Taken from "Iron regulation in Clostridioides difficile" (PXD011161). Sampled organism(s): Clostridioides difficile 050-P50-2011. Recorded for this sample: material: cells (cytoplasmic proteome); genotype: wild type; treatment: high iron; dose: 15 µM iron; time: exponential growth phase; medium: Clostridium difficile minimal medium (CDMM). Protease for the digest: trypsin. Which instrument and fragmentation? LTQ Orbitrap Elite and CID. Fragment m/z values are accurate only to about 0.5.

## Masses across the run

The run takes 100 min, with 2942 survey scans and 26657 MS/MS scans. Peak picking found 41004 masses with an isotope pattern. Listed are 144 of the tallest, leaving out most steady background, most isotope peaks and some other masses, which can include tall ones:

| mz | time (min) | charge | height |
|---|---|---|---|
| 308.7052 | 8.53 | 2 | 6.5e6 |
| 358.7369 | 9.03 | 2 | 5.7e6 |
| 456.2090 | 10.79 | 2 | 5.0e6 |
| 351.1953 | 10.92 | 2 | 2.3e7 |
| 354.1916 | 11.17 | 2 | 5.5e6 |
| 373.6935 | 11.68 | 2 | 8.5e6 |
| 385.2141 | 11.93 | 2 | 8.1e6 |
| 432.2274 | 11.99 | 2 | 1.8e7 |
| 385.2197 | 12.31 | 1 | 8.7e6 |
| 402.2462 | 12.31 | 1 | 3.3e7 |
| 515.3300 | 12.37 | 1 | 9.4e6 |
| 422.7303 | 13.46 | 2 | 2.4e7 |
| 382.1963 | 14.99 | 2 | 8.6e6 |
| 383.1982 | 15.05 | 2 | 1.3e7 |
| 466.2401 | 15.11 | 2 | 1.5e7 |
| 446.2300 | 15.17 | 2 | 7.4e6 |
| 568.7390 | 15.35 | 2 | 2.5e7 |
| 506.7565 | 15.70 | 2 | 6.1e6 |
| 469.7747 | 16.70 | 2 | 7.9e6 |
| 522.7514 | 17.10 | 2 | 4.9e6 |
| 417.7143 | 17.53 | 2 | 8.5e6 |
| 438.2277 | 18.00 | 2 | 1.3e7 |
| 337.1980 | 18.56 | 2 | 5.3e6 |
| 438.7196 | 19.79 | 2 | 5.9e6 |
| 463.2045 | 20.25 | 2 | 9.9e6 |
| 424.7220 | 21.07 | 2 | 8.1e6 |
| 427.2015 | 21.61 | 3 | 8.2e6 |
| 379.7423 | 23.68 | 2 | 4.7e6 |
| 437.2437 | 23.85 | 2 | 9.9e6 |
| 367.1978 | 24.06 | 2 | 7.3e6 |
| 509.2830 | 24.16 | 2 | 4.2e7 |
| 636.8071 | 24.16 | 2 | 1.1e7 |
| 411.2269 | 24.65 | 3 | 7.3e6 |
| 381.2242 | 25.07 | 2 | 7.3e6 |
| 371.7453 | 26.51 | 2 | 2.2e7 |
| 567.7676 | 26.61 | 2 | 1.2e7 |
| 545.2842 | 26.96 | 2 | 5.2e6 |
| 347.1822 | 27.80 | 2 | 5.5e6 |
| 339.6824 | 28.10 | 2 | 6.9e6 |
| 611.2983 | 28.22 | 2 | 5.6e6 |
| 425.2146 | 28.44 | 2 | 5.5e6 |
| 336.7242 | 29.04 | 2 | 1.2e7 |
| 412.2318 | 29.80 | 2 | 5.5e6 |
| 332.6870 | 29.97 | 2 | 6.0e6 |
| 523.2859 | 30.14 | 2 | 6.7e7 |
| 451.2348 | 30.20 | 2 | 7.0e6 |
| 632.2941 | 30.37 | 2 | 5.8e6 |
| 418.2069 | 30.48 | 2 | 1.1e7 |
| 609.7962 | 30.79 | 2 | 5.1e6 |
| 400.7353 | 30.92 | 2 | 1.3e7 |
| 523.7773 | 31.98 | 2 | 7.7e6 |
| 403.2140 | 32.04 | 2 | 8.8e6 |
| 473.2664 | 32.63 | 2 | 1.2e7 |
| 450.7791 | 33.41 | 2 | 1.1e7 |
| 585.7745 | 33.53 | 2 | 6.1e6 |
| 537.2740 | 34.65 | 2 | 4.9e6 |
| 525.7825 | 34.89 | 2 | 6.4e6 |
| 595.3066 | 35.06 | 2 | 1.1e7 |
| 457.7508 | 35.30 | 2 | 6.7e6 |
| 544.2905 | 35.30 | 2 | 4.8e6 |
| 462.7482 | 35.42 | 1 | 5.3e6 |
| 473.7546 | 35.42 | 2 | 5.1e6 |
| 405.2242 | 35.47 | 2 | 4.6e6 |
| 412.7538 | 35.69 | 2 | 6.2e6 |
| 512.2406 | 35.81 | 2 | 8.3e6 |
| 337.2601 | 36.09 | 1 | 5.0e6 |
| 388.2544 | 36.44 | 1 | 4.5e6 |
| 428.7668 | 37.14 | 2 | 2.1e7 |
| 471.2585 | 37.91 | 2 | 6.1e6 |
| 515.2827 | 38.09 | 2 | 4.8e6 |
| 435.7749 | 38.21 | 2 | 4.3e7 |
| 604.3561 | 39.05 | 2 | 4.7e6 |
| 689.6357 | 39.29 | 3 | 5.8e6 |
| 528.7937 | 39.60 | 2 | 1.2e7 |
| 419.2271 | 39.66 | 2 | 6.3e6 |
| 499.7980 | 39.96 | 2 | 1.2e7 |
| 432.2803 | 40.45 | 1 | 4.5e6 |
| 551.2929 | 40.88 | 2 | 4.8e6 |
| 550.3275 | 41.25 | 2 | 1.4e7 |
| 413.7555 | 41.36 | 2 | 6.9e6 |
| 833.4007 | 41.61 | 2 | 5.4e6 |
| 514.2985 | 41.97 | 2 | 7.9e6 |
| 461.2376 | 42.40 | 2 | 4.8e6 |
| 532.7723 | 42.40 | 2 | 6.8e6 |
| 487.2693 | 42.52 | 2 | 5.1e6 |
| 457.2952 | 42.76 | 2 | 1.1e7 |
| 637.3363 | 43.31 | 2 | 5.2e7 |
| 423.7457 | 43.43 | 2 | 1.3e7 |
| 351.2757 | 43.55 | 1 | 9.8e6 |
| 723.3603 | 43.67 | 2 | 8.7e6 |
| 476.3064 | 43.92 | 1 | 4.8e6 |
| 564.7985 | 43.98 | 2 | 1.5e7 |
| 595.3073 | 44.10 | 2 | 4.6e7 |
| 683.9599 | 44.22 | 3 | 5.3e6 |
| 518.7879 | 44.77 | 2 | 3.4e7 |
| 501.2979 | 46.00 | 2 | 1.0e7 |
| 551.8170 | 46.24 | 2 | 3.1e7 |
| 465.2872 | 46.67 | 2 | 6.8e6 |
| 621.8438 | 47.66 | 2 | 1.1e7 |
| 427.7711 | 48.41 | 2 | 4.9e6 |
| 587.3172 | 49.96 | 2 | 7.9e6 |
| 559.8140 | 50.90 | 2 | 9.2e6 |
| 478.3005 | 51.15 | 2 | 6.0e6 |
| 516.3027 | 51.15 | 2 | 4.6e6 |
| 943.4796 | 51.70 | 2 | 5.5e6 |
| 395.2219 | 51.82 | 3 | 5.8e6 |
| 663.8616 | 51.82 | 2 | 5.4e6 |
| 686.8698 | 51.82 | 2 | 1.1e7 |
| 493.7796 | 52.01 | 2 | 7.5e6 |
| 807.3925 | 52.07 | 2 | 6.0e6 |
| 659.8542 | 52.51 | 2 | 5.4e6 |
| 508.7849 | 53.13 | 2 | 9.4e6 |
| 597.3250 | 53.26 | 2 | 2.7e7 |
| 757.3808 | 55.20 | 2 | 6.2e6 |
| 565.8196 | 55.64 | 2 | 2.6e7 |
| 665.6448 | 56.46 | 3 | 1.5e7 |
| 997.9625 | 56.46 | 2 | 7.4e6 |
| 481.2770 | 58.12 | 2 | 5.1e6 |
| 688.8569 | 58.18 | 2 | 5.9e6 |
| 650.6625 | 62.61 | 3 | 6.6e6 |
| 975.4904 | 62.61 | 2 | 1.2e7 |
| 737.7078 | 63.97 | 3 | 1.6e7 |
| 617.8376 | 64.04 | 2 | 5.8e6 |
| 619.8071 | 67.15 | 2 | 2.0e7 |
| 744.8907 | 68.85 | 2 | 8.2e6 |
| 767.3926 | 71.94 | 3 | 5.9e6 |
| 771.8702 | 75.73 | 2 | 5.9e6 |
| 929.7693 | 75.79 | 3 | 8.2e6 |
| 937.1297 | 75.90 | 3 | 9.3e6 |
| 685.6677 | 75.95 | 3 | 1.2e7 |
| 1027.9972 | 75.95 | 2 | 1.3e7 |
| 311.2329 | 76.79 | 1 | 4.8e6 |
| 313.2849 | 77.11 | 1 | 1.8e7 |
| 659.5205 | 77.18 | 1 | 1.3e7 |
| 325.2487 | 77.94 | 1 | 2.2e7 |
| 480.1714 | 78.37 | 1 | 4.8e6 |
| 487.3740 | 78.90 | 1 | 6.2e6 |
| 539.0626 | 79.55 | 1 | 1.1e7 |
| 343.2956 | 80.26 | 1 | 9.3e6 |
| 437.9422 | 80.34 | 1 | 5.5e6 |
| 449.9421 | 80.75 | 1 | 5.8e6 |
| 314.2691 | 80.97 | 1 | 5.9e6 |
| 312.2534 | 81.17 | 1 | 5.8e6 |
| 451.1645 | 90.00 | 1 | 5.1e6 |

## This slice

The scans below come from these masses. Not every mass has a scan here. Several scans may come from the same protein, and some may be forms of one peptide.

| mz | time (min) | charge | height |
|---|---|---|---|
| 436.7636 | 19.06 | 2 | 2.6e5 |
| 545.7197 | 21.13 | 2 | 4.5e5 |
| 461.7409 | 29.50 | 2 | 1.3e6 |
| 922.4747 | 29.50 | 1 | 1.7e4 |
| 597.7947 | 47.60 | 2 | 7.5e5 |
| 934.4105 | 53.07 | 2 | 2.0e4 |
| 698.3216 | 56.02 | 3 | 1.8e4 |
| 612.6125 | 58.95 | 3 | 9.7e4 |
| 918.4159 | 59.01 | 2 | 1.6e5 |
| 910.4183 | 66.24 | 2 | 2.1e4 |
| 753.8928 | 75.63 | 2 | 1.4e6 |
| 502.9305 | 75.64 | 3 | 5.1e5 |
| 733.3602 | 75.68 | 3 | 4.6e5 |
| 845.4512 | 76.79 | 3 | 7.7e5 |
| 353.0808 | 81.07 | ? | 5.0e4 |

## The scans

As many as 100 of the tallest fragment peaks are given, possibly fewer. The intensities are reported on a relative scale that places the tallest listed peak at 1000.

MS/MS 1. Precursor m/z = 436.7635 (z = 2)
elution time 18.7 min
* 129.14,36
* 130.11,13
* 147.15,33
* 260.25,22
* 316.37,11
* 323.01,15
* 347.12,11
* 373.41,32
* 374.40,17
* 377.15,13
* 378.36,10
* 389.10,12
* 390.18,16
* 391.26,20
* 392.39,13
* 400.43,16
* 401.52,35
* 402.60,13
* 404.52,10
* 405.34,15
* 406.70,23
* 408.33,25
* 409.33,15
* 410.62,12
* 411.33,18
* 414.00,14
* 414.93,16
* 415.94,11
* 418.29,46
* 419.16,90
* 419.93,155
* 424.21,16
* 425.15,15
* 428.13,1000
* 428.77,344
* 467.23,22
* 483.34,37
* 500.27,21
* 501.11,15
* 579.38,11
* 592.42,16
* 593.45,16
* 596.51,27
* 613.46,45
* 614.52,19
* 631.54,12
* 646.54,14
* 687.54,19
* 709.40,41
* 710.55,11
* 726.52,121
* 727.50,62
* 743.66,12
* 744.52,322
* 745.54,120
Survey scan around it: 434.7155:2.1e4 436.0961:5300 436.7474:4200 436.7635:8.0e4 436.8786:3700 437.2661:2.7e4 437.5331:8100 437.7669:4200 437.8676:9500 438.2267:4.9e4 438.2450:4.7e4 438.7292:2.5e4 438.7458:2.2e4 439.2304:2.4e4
Candidate: KGANEILK
Conf.: 95%
Lower-ranked matches: nothing close
From: Polysaccharide deacetylase (pdaA_6, A0AB74R4C1)
Peak labels: 129.14 y1-H2O, 147.15 y1, 260.25 y2, 373.41 y3, 428.13 precursor-H2O^2, 483.34 b5-NH3, 500.27 b5, 596.51 b6-NH3, 613.46 b6, 614.52 b6+i, 709.40 b7-NH3, 710.55 b7-NH3+i, 726.52 b7, 744.52 y7, 745.54 y7+i

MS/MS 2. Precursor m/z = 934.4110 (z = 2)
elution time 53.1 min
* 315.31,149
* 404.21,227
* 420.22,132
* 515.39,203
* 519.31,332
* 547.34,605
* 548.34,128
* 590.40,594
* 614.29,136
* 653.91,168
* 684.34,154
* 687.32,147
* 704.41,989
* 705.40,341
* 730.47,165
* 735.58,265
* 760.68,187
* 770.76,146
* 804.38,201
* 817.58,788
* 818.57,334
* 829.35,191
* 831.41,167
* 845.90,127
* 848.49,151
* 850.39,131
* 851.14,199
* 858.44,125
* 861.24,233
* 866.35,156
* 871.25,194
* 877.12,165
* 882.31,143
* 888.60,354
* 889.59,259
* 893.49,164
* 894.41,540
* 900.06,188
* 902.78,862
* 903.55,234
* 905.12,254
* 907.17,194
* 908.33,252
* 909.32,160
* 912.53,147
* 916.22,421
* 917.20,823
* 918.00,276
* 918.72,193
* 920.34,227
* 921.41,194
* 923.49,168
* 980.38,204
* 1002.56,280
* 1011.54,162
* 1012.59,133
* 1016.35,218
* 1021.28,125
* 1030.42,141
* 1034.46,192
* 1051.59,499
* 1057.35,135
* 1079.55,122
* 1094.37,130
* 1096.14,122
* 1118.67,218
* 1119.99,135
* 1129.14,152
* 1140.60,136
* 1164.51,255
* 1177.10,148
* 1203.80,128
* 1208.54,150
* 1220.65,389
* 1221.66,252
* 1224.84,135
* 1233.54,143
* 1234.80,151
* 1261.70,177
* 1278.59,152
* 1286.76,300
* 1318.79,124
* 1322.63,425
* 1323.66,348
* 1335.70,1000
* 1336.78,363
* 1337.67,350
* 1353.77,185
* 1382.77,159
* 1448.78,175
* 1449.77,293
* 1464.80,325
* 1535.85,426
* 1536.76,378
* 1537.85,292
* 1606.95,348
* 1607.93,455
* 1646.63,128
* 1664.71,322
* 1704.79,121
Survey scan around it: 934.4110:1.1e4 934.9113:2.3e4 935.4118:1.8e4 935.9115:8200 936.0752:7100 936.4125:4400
Candidate: NM(+15.99)ASIDW(+31.99)NALNADAEGK
Conf.: 90%
Lower-ranked matches: nothing close
From: Polysaccharide deacetylase (pdaA_6, A0AB74R4C1)
Peak labels: 315.31 y3-H2O or b3-H2O, 404.21 y4, 420.22 b4, 515.39 b5-H2O, 519.31 y5, 590.40 y6, 704.41 y7, 705.40 y7+i, 817.58 y8, 818.57 y8+i, 848.49 b7-H2O, 866.35 b7, 888.60 y9, 889.59 y9+i, 980.38 b8, 1002.56 y10, 1034.46 b9-NH3, 1051.59 b9, 1164.51 b10, 1220.65 y11, 1221.66 y11+i, 1261.70 b11-NH3, 1278.59 b11, 1335.70 y12, 1336.78 y12+i, 1448.78 y13, 1464.80 b13, 1535.85 y14, 1536.76 y14+i, 1606.95 y15, 1664.71 b15, 1704.79 b16-NH3

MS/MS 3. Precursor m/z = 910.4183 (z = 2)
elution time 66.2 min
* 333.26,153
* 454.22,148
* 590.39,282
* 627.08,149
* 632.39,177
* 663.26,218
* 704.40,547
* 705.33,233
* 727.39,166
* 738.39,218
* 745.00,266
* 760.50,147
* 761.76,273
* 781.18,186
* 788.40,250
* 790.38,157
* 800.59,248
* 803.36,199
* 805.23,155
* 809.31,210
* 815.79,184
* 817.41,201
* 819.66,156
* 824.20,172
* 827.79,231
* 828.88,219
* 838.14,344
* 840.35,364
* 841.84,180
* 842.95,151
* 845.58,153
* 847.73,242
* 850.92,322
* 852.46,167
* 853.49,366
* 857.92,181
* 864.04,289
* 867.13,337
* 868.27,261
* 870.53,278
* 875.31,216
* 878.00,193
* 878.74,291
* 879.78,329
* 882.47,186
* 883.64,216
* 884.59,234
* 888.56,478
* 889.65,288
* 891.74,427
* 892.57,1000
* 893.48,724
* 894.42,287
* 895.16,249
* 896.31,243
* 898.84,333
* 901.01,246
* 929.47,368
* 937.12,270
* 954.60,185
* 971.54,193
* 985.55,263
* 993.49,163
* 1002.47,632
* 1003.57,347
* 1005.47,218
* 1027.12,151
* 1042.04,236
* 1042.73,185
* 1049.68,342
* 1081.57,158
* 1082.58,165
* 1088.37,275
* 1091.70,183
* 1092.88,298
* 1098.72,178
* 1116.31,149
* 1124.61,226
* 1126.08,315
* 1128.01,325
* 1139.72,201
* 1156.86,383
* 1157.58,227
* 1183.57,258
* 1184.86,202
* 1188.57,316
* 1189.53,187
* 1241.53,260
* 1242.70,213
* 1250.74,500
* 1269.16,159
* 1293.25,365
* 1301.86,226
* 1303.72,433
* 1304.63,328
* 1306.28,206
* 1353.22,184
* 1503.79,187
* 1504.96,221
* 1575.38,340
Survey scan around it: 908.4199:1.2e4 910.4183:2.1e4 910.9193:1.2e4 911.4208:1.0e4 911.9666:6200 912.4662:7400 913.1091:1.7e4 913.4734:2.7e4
Compared with scan 2, the neutral mass is about 47.99 Da lighter. Shared peaks include scan 2's y6, y7, y8, y9 and y10.
Candidate: NMASIDWNALNADAEGK
Conf.: 99%
Lower-ranked matches: nothing close
From: Polysaccharide deacetylase (pdaA_6, A0AB74R4C1)
Peak labels: 333.26 y3, 590.39 y6, 632.39 b6, 704.40 y7, 705.33 y7+i, 790.38 a7, 817.41 y8, 853.49 y16^2, 870.53 y9-H2O, 888.56 y9, 889.65 y9+i, 985.55 b9-H2O or y10-NH3, 1002.47 y10, 1188.57 y11, 1189.53 y11+i, 1303.72 y12, 1304.63 y12+i, 1503.79 y14

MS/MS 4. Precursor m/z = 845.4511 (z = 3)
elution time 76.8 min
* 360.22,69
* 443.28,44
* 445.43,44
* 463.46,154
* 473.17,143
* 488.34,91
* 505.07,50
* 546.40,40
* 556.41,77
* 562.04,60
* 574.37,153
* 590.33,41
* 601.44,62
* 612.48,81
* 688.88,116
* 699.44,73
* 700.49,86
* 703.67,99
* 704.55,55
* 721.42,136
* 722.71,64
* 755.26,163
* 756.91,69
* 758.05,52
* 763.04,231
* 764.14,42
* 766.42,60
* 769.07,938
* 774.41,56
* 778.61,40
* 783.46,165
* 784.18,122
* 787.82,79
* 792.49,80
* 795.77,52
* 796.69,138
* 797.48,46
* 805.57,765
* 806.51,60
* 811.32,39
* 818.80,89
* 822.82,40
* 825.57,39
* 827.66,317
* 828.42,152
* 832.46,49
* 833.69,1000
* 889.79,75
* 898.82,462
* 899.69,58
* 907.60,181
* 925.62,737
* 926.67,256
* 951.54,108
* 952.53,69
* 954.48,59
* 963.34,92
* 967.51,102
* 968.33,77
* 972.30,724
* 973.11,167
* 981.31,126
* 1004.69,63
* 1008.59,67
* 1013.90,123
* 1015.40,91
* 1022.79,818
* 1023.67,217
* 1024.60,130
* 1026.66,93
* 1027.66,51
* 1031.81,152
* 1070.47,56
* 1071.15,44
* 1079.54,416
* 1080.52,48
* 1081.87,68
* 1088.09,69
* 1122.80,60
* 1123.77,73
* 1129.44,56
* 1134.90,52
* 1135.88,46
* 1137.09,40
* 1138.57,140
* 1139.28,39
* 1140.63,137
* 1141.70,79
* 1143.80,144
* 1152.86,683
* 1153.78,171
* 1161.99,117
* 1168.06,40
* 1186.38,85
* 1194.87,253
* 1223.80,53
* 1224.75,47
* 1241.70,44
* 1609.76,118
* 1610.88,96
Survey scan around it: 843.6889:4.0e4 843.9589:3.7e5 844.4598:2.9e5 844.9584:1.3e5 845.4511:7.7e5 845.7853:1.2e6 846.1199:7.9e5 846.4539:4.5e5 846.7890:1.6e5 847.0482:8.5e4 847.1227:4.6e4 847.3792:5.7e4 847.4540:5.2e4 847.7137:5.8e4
Candidate: IVFLTFDDGPSTTNTPQVLDILK
Conf.: 99%
Lower-ranked matches: nothing close
From: Polysaccharide deacetylase (pdaA_6, A0AB74R4C1)
Peak labels: 360.22 b3, 463.46 y8^2, 473.17 b4, 488.34 y4, 556.41 b5-H2O, 574.37 b5, 601.44 y5, 612.48 y11-H2O^2, 688.88 b13-H2O^2, 700.49 y6, 721.42 b6, 783.46 y15-H2O^2, 792.49 y15^2, 805.57 b15^2, 907.60 y17^2 or y8-H2O, 925.62 y8, 926.67 y8+i, 951.54 b8, 952.53 b8+i, 967.51 b18^2, 981.31 y18^2, 1026.66 y9, 1027.66 y9+i, 1031.81 y19^2, 1088.09 y20^2, 1138.57 b21^2, 1140.63 y10, 1141.70 y10+i, 1161.99 y21^2, 1194.87 b22^2, 1241.70 y11, 1609.76 b15, 1610.88 b15+i

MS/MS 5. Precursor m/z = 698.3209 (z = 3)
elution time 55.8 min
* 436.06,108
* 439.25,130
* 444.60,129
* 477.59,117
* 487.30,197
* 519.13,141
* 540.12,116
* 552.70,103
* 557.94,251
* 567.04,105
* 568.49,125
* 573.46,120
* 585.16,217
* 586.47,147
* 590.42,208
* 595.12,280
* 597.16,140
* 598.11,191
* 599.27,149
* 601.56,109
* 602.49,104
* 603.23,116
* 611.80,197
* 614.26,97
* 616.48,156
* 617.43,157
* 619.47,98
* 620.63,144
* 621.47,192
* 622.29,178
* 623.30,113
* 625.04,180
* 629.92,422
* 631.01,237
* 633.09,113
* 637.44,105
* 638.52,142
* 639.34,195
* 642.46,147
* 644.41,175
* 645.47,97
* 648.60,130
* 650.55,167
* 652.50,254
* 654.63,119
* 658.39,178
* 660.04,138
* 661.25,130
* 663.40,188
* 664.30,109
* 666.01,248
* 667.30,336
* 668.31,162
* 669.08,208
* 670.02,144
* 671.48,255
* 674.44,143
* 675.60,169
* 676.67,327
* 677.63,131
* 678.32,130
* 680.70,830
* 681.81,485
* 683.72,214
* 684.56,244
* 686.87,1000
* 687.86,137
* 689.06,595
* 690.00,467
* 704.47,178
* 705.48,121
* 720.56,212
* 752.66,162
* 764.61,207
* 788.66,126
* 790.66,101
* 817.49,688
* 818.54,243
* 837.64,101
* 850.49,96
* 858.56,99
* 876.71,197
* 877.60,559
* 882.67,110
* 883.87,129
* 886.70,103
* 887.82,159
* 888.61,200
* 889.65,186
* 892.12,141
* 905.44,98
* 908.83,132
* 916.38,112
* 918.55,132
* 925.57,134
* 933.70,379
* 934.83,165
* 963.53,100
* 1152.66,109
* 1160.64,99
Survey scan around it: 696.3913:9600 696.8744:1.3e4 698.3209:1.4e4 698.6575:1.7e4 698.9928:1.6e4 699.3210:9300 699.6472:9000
Relative to scan 2, the neutral mass is about 225.13 Da heavier. Shared peaks include that scan's y7, y8 and y9.
Candidate: EKNM(+15.99)ASIDWNALNADAEGK
Conf.: 80%
Lower-ranked matches: nothing close
From: Polysaccharide deacetylase (pdaA_6, A0AB74R4C1), if the peptide is right
Peak labels: 590.42 y6 or b5, 629.92 b11-H2O^2, 652.50 y12^2, 704.47 y7, 752.66 y14^2 or b13^2, 817.49 y8, 818.54 y8+i, 888.61 y9, 905.44 b8, 918.55 y17^2

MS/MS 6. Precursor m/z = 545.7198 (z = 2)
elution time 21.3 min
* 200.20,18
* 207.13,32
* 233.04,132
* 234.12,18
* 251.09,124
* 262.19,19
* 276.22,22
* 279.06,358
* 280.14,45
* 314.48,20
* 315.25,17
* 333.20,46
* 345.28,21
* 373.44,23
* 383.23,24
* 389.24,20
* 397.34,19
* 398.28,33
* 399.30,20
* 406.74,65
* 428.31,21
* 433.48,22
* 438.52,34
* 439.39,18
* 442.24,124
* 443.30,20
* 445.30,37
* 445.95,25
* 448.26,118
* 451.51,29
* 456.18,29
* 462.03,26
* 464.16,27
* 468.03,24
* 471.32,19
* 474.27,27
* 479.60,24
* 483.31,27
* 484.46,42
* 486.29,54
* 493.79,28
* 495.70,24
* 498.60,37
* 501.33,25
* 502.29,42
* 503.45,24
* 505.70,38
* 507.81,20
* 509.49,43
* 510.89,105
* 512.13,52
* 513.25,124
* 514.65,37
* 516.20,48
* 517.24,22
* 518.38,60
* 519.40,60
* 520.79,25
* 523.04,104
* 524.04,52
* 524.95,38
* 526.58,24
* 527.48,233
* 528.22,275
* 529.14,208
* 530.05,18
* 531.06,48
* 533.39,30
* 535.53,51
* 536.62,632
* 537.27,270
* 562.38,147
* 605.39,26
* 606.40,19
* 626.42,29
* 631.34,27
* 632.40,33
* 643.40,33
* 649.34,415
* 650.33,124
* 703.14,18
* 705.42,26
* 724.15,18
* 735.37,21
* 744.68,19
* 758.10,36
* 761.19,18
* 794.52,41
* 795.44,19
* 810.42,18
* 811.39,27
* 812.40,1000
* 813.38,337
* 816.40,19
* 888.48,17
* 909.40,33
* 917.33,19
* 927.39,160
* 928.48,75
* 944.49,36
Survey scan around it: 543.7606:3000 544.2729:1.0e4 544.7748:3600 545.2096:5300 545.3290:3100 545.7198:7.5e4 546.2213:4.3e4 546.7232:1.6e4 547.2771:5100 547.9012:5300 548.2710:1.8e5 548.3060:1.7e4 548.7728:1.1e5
Candidate: YDYSNN(+0.98)GEK
Conf.: 99%
Lower-ranked matches: nothing close
From: Polysaccharide deacetylase (pdaA_6, A0AB74R4C1)
Peak labels: 251.09 a2, 276.22 y2, 279.06 b2, 333.20 y3, 442.24 b3, 443.30 b3+i, 448.26 y4, 536.62 precursor-H2O^2, 562.38 y5, 631.34 y6-H2O, 643.40 b5, 649.34 y6, 650.33 y6+i, 812.40 y7, 813.38 y7+i, 909.40 y8-H2O, 927.39 y8, 928.48 y8+i, 944.49 b8

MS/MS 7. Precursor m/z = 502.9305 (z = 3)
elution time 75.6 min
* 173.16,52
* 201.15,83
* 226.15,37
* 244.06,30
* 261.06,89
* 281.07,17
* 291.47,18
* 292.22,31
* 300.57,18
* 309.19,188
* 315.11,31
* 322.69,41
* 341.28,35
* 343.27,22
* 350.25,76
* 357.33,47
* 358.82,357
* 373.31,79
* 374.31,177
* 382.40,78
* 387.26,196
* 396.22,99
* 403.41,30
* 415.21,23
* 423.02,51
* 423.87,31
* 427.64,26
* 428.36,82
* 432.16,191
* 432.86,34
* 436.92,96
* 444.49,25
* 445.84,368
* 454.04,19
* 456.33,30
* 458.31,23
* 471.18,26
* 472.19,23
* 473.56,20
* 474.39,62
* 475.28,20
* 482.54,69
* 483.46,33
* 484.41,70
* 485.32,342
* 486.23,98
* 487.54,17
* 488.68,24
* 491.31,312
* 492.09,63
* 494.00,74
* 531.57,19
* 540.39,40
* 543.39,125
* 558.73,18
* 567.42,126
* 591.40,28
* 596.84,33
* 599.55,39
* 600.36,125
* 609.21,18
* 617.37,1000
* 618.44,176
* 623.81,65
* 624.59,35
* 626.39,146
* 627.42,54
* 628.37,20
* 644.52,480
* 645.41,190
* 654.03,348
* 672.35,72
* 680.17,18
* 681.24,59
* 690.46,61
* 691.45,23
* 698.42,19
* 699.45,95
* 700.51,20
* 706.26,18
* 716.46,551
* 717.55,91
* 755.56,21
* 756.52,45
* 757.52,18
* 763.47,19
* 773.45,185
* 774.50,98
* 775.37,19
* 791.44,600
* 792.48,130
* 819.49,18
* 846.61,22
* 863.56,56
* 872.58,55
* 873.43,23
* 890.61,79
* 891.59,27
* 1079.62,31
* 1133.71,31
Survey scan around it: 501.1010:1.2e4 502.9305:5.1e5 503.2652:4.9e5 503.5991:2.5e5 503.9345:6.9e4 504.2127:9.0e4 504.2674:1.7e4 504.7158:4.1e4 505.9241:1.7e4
Candidate: SLNLDTFVNELNK
Conf.: 99%
Lower-ranked matches: nothing close
From: Polysaccharide deacetylase (pdaA_6, A0AB74R4C1)
Peak labels: 173.16 a2, 201.15 b2, 309.19 y5^2, 322.69 b6^2, 358.82 y6^2, 374.31 y3, 387.26 b7-H2O^2, 396.22 b7^2, 428.36 b4, 432.16 y7^2, 436.92 b8-H2O^2, 445.84 b8^2, 485.32 y4-H2O, 486.23 y4-H2O+i, 540.39 y9^2, 543.39 b5, 567.42 b10^2, 596.84 y10^2, 600.36 y5-NH3, 617.37 y5, 618.44 y5+i, 626.39 b6-H2O, 627.42 b6-H2O+i, 644.52 b6, 645.41 b6+i, 654.03 y11^2, 699.45 y6-NH3, 700.51 y6-NH3+i, 716.46 y6, 717.55 y6+i, 773.45 b7-H2O, 774.50 b7-H2O+i, 791.44 b7, 792.48 b7+i, 863.56 y7, 890.61 b8, 891.59 b8+i, 1079.62 y9, 1133.71 b10

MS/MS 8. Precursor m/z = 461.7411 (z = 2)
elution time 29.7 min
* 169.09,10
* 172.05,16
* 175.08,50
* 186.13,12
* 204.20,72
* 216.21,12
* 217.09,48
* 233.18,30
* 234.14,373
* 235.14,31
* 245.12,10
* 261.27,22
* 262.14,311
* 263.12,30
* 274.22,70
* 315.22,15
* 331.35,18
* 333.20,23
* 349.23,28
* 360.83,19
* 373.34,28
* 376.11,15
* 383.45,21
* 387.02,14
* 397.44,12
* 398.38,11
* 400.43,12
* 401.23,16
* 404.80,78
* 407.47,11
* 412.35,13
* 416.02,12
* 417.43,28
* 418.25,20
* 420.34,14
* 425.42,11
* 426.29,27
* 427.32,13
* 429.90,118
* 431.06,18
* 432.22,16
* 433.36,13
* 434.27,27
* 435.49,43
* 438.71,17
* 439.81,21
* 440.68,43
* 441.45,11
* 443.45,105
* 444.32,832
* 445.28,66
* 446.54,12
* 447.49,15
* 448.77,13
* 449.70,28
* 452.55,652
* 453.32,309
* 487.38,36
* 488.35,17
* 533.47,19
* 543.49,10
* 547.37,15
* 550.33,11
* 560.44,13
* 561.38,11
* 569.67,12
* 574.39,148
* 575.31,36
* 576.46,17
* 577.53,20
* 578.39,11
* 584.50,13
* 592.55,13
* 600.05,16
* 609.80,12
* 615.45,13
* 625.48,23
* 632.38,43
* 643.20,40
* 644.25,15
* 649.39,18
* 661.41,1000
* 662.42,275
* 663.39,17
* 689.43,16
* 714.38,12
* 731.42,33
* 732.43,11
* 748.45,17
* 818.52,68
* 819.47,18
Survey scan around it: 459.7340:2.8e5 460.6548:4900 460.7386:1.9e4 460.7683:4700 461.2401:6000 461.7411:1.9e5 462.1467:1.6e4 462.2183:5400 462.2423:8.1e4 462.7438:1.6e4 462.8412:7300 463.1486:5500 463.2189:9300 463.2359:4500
Candidate: NFSSNVVR
Conf.: 99%
Lower-ranked matches: nothing close
From: Polysaccharide deacetylase (pdaA_6, A0AB74R4C1)
Peak labels: 175.08 y1, 234.14 a2, 262.14 b2, 274.22 y2, 349.23 b3, 373.34 y3, 404.80 y7^2, 452.55 precursor-H2O^2, 487.38 y4, 574.39 y5, 575.31 y5+i, 632.38 b6-NH3, 661.41 y6, 662.42 y6+i, 731.42 b7-NH3, 732.43 b7-NH3+i

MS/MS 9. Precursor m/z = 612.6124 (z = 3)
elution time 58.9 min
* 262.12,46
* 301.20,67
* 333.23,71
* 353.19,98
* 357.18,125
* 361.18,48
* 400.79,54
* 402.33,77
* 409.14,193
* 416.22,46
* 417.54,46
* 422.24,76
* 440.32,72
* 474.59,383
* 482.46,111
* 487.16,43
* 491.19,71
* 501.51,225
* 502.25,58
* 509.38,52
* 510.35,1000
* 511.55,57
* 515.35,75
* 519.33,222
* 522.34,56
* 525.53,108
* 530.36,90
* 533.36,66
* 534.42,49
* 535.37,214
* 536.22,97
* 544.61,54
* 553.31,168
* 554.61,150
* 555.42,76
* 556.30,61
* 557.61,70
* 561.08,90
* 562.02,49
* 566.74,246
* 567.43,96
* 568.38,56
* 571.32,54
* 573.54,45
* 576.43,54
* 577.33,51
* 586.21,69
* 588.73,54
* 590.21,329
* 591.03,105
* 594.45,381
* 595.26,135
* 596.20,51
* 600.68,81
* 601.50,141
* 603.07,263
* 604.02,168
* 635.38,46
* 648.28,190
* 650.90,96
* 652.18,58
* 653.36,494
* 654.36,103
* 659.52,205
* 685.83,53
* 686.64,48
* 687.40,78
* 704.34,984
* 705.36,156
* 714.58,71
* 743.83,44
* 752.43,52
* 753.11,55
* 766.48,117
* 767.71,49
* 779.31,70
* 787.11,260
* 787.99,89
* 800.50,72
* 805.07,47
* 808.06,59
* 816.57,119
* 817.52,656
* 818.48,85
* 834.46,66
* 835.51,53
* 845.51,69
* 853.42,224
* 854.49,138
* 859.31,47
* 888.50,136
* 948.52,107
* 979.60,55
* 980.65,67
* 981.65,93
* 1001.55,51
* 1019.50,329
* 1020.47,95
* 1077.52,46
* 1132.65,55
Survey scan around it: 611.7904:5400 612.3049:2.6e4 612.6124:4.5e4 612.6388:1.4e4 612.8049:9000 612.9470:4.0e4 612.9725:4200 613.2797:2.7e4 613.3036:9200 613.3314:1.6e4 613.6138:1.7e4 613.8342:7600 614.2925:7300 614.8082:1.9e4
Relative to scan 3, this peptide measures about 15.99 Da heavier. Recurring here: that scan's y6, y7, y8 and y9. Shifted by that mass: that scan's b6 to 648.28.
Candidate: NM(+15.99)ASIDWNALNADAEGK
Conf.: 99%
Lower-ranked matches: nothing close
From: Polysaccharide deacetylase (pdaA_6, A0AB74R4C1)
Peak labels: 262.12 b2, 409.14 y8^2, 474.59 b8^2, 501.51 b9-H2O^2 or y10^2, 510.35 b9^2, 519.33 y5, 533.36 b5, 566.74 b10^2, 590.21 y6, 591.03 y6+i, 648.28 b6, 659.52 b12^2, 704.34 y7, 705.36 y7+i, 817.52 y8, 818.48 y8+i, 834.46 b7, 888.50 y9, 948.52 b8, 1019.50 b9, 1020.47 b9+i, 1132.65 b10

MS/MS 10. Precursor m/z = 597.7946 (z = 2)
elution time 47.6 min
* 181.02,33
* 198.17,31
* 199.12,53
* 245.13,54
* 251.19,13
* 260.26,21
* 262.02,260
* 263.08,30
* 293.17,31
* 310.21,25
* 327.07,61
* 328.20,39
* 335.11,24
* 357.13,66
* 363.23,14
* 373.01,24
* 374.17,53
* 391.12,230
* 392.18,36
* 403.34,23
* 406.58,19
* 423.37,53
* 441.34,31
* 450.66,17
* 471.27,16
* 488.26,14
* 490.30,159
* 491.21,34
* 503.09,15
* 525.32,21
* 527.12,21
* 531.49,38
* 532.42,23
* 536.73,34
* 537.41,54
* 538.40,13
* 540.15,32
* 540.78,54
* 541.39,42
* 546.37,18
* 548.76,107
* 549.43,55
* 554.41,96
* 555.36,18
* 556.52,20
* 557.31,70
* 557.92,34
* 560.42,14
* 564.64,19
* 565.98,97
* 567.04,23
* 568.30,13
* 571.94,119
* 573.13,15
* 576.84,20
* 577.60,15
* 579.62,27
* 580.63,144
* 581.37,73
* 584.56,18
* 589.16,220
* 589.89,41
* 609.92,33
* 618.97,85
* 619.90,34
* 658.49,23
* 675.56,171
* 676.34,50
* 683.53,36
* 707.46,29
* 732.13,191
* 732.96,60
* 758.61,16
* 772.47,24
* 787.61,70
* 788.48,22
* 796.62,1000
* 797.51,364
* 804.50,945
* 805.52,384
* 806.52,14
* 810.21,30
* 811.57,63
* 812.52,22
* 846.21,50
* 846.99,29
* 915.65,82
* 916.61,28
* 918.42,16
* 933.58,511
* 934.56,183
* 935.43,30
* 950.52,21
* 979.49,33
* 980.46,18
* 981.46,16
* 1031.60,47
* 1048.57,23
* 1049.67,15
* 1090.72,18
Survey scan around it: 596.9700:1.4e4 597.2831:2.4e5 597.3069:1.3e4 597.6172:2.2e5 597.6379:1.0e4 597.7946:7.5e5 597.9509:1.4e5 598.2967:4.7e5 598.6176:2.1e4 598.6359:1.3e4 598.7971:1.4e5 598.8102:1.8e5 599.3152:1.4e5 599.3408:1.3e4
Candidate: NM(+15.99)EPLGNYLK
Conf.: 99%
Lower-ranked matches: nothing close
From: Polysaccharide deacetylase (pdaA_6, A0AB74R4C1)
Peak labels: 245.13 b2-NH3, 260.26 y2, 262.02 b2, 373.01 b3-H2O, 374.17 b3-NH3, 391.12 b3, 392.18 b3+i, 423.37 y3, 537.41 y4, 538.40 y4+i, 658.49 b6, 707.46 y6, 772.47 b7, 804.50 y7, 805.52 y7+i, 915.65 y8-H2O, 933.58 y8, 934.56 y8+i, 1048.57 b9, 1049.67 b9+i

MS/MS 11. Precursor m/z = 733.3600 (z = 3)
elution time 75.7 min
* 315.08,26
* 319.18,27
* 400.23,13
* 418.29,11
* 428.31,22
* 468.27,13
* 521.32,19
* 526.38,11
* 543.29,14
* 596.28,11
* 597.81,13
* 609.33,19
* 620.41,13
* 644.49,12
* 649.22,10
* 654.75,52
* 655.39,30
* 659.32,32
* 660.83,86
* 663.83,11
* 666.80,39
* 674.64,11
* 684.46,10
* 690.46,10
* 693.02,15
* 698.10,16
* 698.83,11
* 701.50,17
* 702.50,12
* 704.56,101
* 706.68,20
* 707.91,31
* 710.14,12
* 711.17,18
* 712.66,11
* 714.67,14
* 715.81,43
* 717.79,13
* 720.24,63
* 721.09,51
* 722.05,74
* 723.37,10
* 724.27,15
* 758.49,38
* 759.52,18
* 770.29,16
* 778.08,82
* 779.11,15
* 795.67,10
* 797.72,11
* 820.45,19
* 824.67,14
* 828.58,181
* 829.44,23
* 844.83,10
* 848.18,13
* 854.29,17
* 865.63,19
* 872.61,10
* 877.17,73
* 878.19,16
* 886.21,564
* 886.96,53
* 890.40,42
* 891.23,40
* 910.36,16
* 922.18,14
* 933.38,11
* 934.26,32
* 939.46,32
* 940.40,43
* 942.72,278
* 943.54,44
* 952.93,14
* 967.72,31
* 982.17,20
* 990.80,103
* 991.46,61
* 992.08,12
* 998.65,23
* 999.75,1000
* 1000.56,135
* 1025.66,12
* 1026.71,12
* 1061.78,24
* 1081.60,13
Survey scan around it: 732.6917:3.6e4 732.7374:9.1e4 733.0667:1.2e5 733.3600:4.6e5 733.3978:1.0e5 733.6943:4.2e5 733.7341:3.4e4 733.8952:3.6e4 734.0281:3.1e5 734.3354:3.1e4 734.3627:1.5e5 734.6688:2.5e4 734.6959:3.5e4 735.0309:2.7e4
Against scan 7, the neutral mass is about 691.29 Da heavier. Shared peaks include that scan's b4 and b8. Moved by the same mass, divided by the ion's charge: that scan's y5^2 to 654.75 (y11^2 here), y7^2 to 778.08 (y13^2 here), y9^2 to 886.21 (y15^2 here), y10^2 to 942.72 (y16^2 here), y11^2 to 999.75 (y17^2 here).
Candidate: SLNLDTFVNELNKTDEAM(+15.99)K
Conf.: 99%
Lower-ranked matches: nothing close
From: Polysaccharide deacetylase (pdaA_6, A0AB74R4C1)
Peak labels: 315.08 b3, 428.31 b4, 654.75 y11^2, 660.83 y17-H2O^3, 704.56 y12^2 or y18^3, 778.08 y13^2, 828.58 y14^2, 886.21 y15^2, 890.40 b8, 942.72 y16^2, 990.80 y17-H2O^2 or y17-NH3^2, 999.75 y17^2

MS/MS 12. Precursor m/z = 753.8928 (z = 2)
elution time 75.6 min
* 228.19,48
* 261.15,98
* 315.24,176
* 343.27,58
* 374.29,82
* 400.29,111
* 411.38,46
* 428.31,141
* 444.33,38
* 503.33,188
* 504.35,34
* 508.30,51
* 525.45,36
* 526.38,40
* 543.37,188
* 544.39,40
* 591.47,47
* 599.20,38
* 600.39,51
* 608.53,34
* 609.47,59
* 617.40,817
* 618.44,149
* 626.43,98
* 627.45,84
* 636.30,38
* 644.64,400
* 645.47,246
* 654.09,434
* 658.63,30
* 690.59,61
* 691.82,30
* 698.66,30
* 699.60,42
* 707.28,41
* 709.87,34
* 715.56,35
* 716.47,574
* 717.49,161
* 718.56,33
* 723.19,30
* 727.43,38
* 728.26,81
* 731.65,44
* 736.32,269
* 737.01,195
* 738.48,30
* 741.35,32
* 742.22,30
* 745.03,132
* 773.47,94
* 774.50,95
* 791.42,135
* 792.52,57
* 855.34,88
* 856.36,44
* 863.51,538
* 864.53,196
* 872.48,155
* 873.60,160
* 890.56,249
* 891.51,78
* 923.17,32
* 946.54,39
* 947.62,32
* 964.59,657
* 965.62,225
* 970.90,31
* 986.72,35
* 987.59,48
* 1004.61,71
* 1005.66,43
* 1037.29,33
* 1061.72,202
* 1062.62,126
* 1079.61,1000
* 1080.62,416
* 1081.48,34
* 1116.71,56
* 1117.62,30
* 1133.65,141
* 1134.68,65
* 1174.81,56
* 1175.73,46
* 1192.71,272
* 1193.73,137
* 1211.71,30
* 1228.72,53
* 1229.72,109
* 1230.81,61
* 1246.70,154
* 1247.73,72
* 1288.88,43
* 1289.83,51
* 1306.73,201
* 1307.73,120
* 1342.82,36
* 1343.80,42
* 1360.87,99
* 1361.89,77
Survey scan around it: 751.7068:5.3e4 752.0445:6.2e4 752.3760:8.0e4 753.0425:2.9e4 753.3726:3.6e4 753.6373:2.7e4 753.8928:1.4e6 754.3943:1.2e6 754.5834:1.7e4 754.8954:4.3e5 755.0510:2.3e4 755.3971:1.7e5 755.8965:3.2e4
Same neutral mass as scan 7, in a different charge state and at about the same time. The peaks in common include that scan's b8, b10, y3, y5, y6, y7, y9 and y11^2.
Candidate: SLNLDTFVNELNK
Conf.: 99%
Lower-ranked matches: nothing close
From: Polysaccharide deacetylase (pdaA_6, A0AB74R4C1)
Peak labels: 261.15 y2, 315.24 b3, 374.29 y3, 400.29 a4, 411.38 b4-NH3, 428.31 b4, 503.33 y4, 504.35 y4+i, 525.45 b5-H2O, 526.38 b5-NH3, 543.37 b5, 544.39 b5+i, 600.39 y5-NH3, 617.40 y5, 618.44 y5+i, 626.43 b6-H2O, 654.09 y11^2, 716.47 y6, 717.49 y6+i, 745.03 precursor-H2O^2, 773.47 b7-H2O, 774.50 b7-NH3, 791.42 b7, 792.52 b7+i, 863.51 y7, 864.53 y7+i, 872.48 b8-H2O, 873.60 b8-NH3, 890.56 b8, 891.51 b8+i, 946.54 y8-H2O, 964.59 y8, 965.62 y8+i, 987.59 b9-NH3, 1004.61 b9, 1005.66 b9+i, 1079.61 y9, 1080.62 y9+i, 1133.65 b10, 1134.68 b10+i, 1192.71 y10, 1193.73 y10+i, 1228.72 b11-H2O, 1229.72 b11-NH3, 1230.81 b11-NH3+i, 1246.70 b11, 1247.73 b11+i, 1306.73 y11, 1307.73 y11+i, 1342.82 b12-H2O, 1343.80 b12-NH3, 1360.87 b12, 1361.89 b12+i

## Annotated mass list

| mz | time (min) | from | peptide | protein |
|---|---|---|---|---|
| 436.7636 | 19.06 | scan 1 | KGANEILK | Polysaccharide deacetylase (A0AB74R4C1) |
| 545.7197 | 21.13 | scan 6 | YDYSNN(+0.98)GEK | Polysaccharide deacetylase (A0AB74R4C1) |
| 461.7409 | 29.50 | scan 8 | NFSSNVVR | Polysaccharide deacetylase (A0AB74R4C1) |
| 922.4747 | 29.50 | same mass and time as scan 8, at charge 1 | NFSSNVVR | Polysaccharide deacetylase (A0AB74R4C1) |
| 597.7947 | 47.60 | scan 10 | NM(+15.99)EPLGNYLK | Polysaccharide deacetylase (A0AB74R4C1) |
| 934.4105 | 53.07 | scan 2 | NM(+15.99)ASIDW(+31.99)NALNADAEGK | Polysaccharide deacetylase (A0AB74R4C1) |
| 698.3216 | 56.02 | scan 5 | EKNM(+15.99)ASIDWNALNADAEGK (uncertain) | Polysaccharide deacetylase (A0AB74R4C1), if the peptide is right |
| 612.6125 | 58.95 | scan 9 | NM(+15.99)ASIDWNALNADAEGK | Polysaccharide deacetylase (A0AB74R4C1) |
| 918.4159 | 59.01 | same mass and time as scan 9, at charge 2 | NM(+15.99)ASIDWNALNADAEGK | Polysaccharide deacetylase (A0AB74R4C1) |
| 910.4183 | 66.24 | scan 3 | NMASIDWNALNADAEGK | Polysaccharide deacetylase (A0AB74R4C1) |
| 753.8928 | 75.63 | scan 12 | SLNLDTFVNELNK | Polysaccharide deacetylase (A0AB74R4C1) |
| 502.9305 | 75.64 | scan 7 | SLNLDTFVNELNK | Polysaccharide deacetylase (A0AB74R4C1) |
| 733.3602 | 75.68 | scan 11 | SLNLDTFVNELNKTDEAM(+15.99)K | Polysaccharide deacetylase (A0AB74R4C1) |
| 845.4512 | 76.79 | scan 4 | IVFLTFDDGPSTTNTPQVLDILK | Polysaccharide deacetylase (A0AB74R4C1) |
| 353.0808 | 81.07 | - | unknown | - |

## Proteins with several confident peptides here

- Scans 1, 2, 3, 4, 6, 7, 8, 9, 10, 11 and 12: 8 peptides of Polysaccharide deacetylase (pdaA_6, A0AB74R4C1). These scans cover residues 86-117, 135-142, 168-186, 192-199, 209-218 and 221-237 of its 293 residues. Scan 5 may belong here too.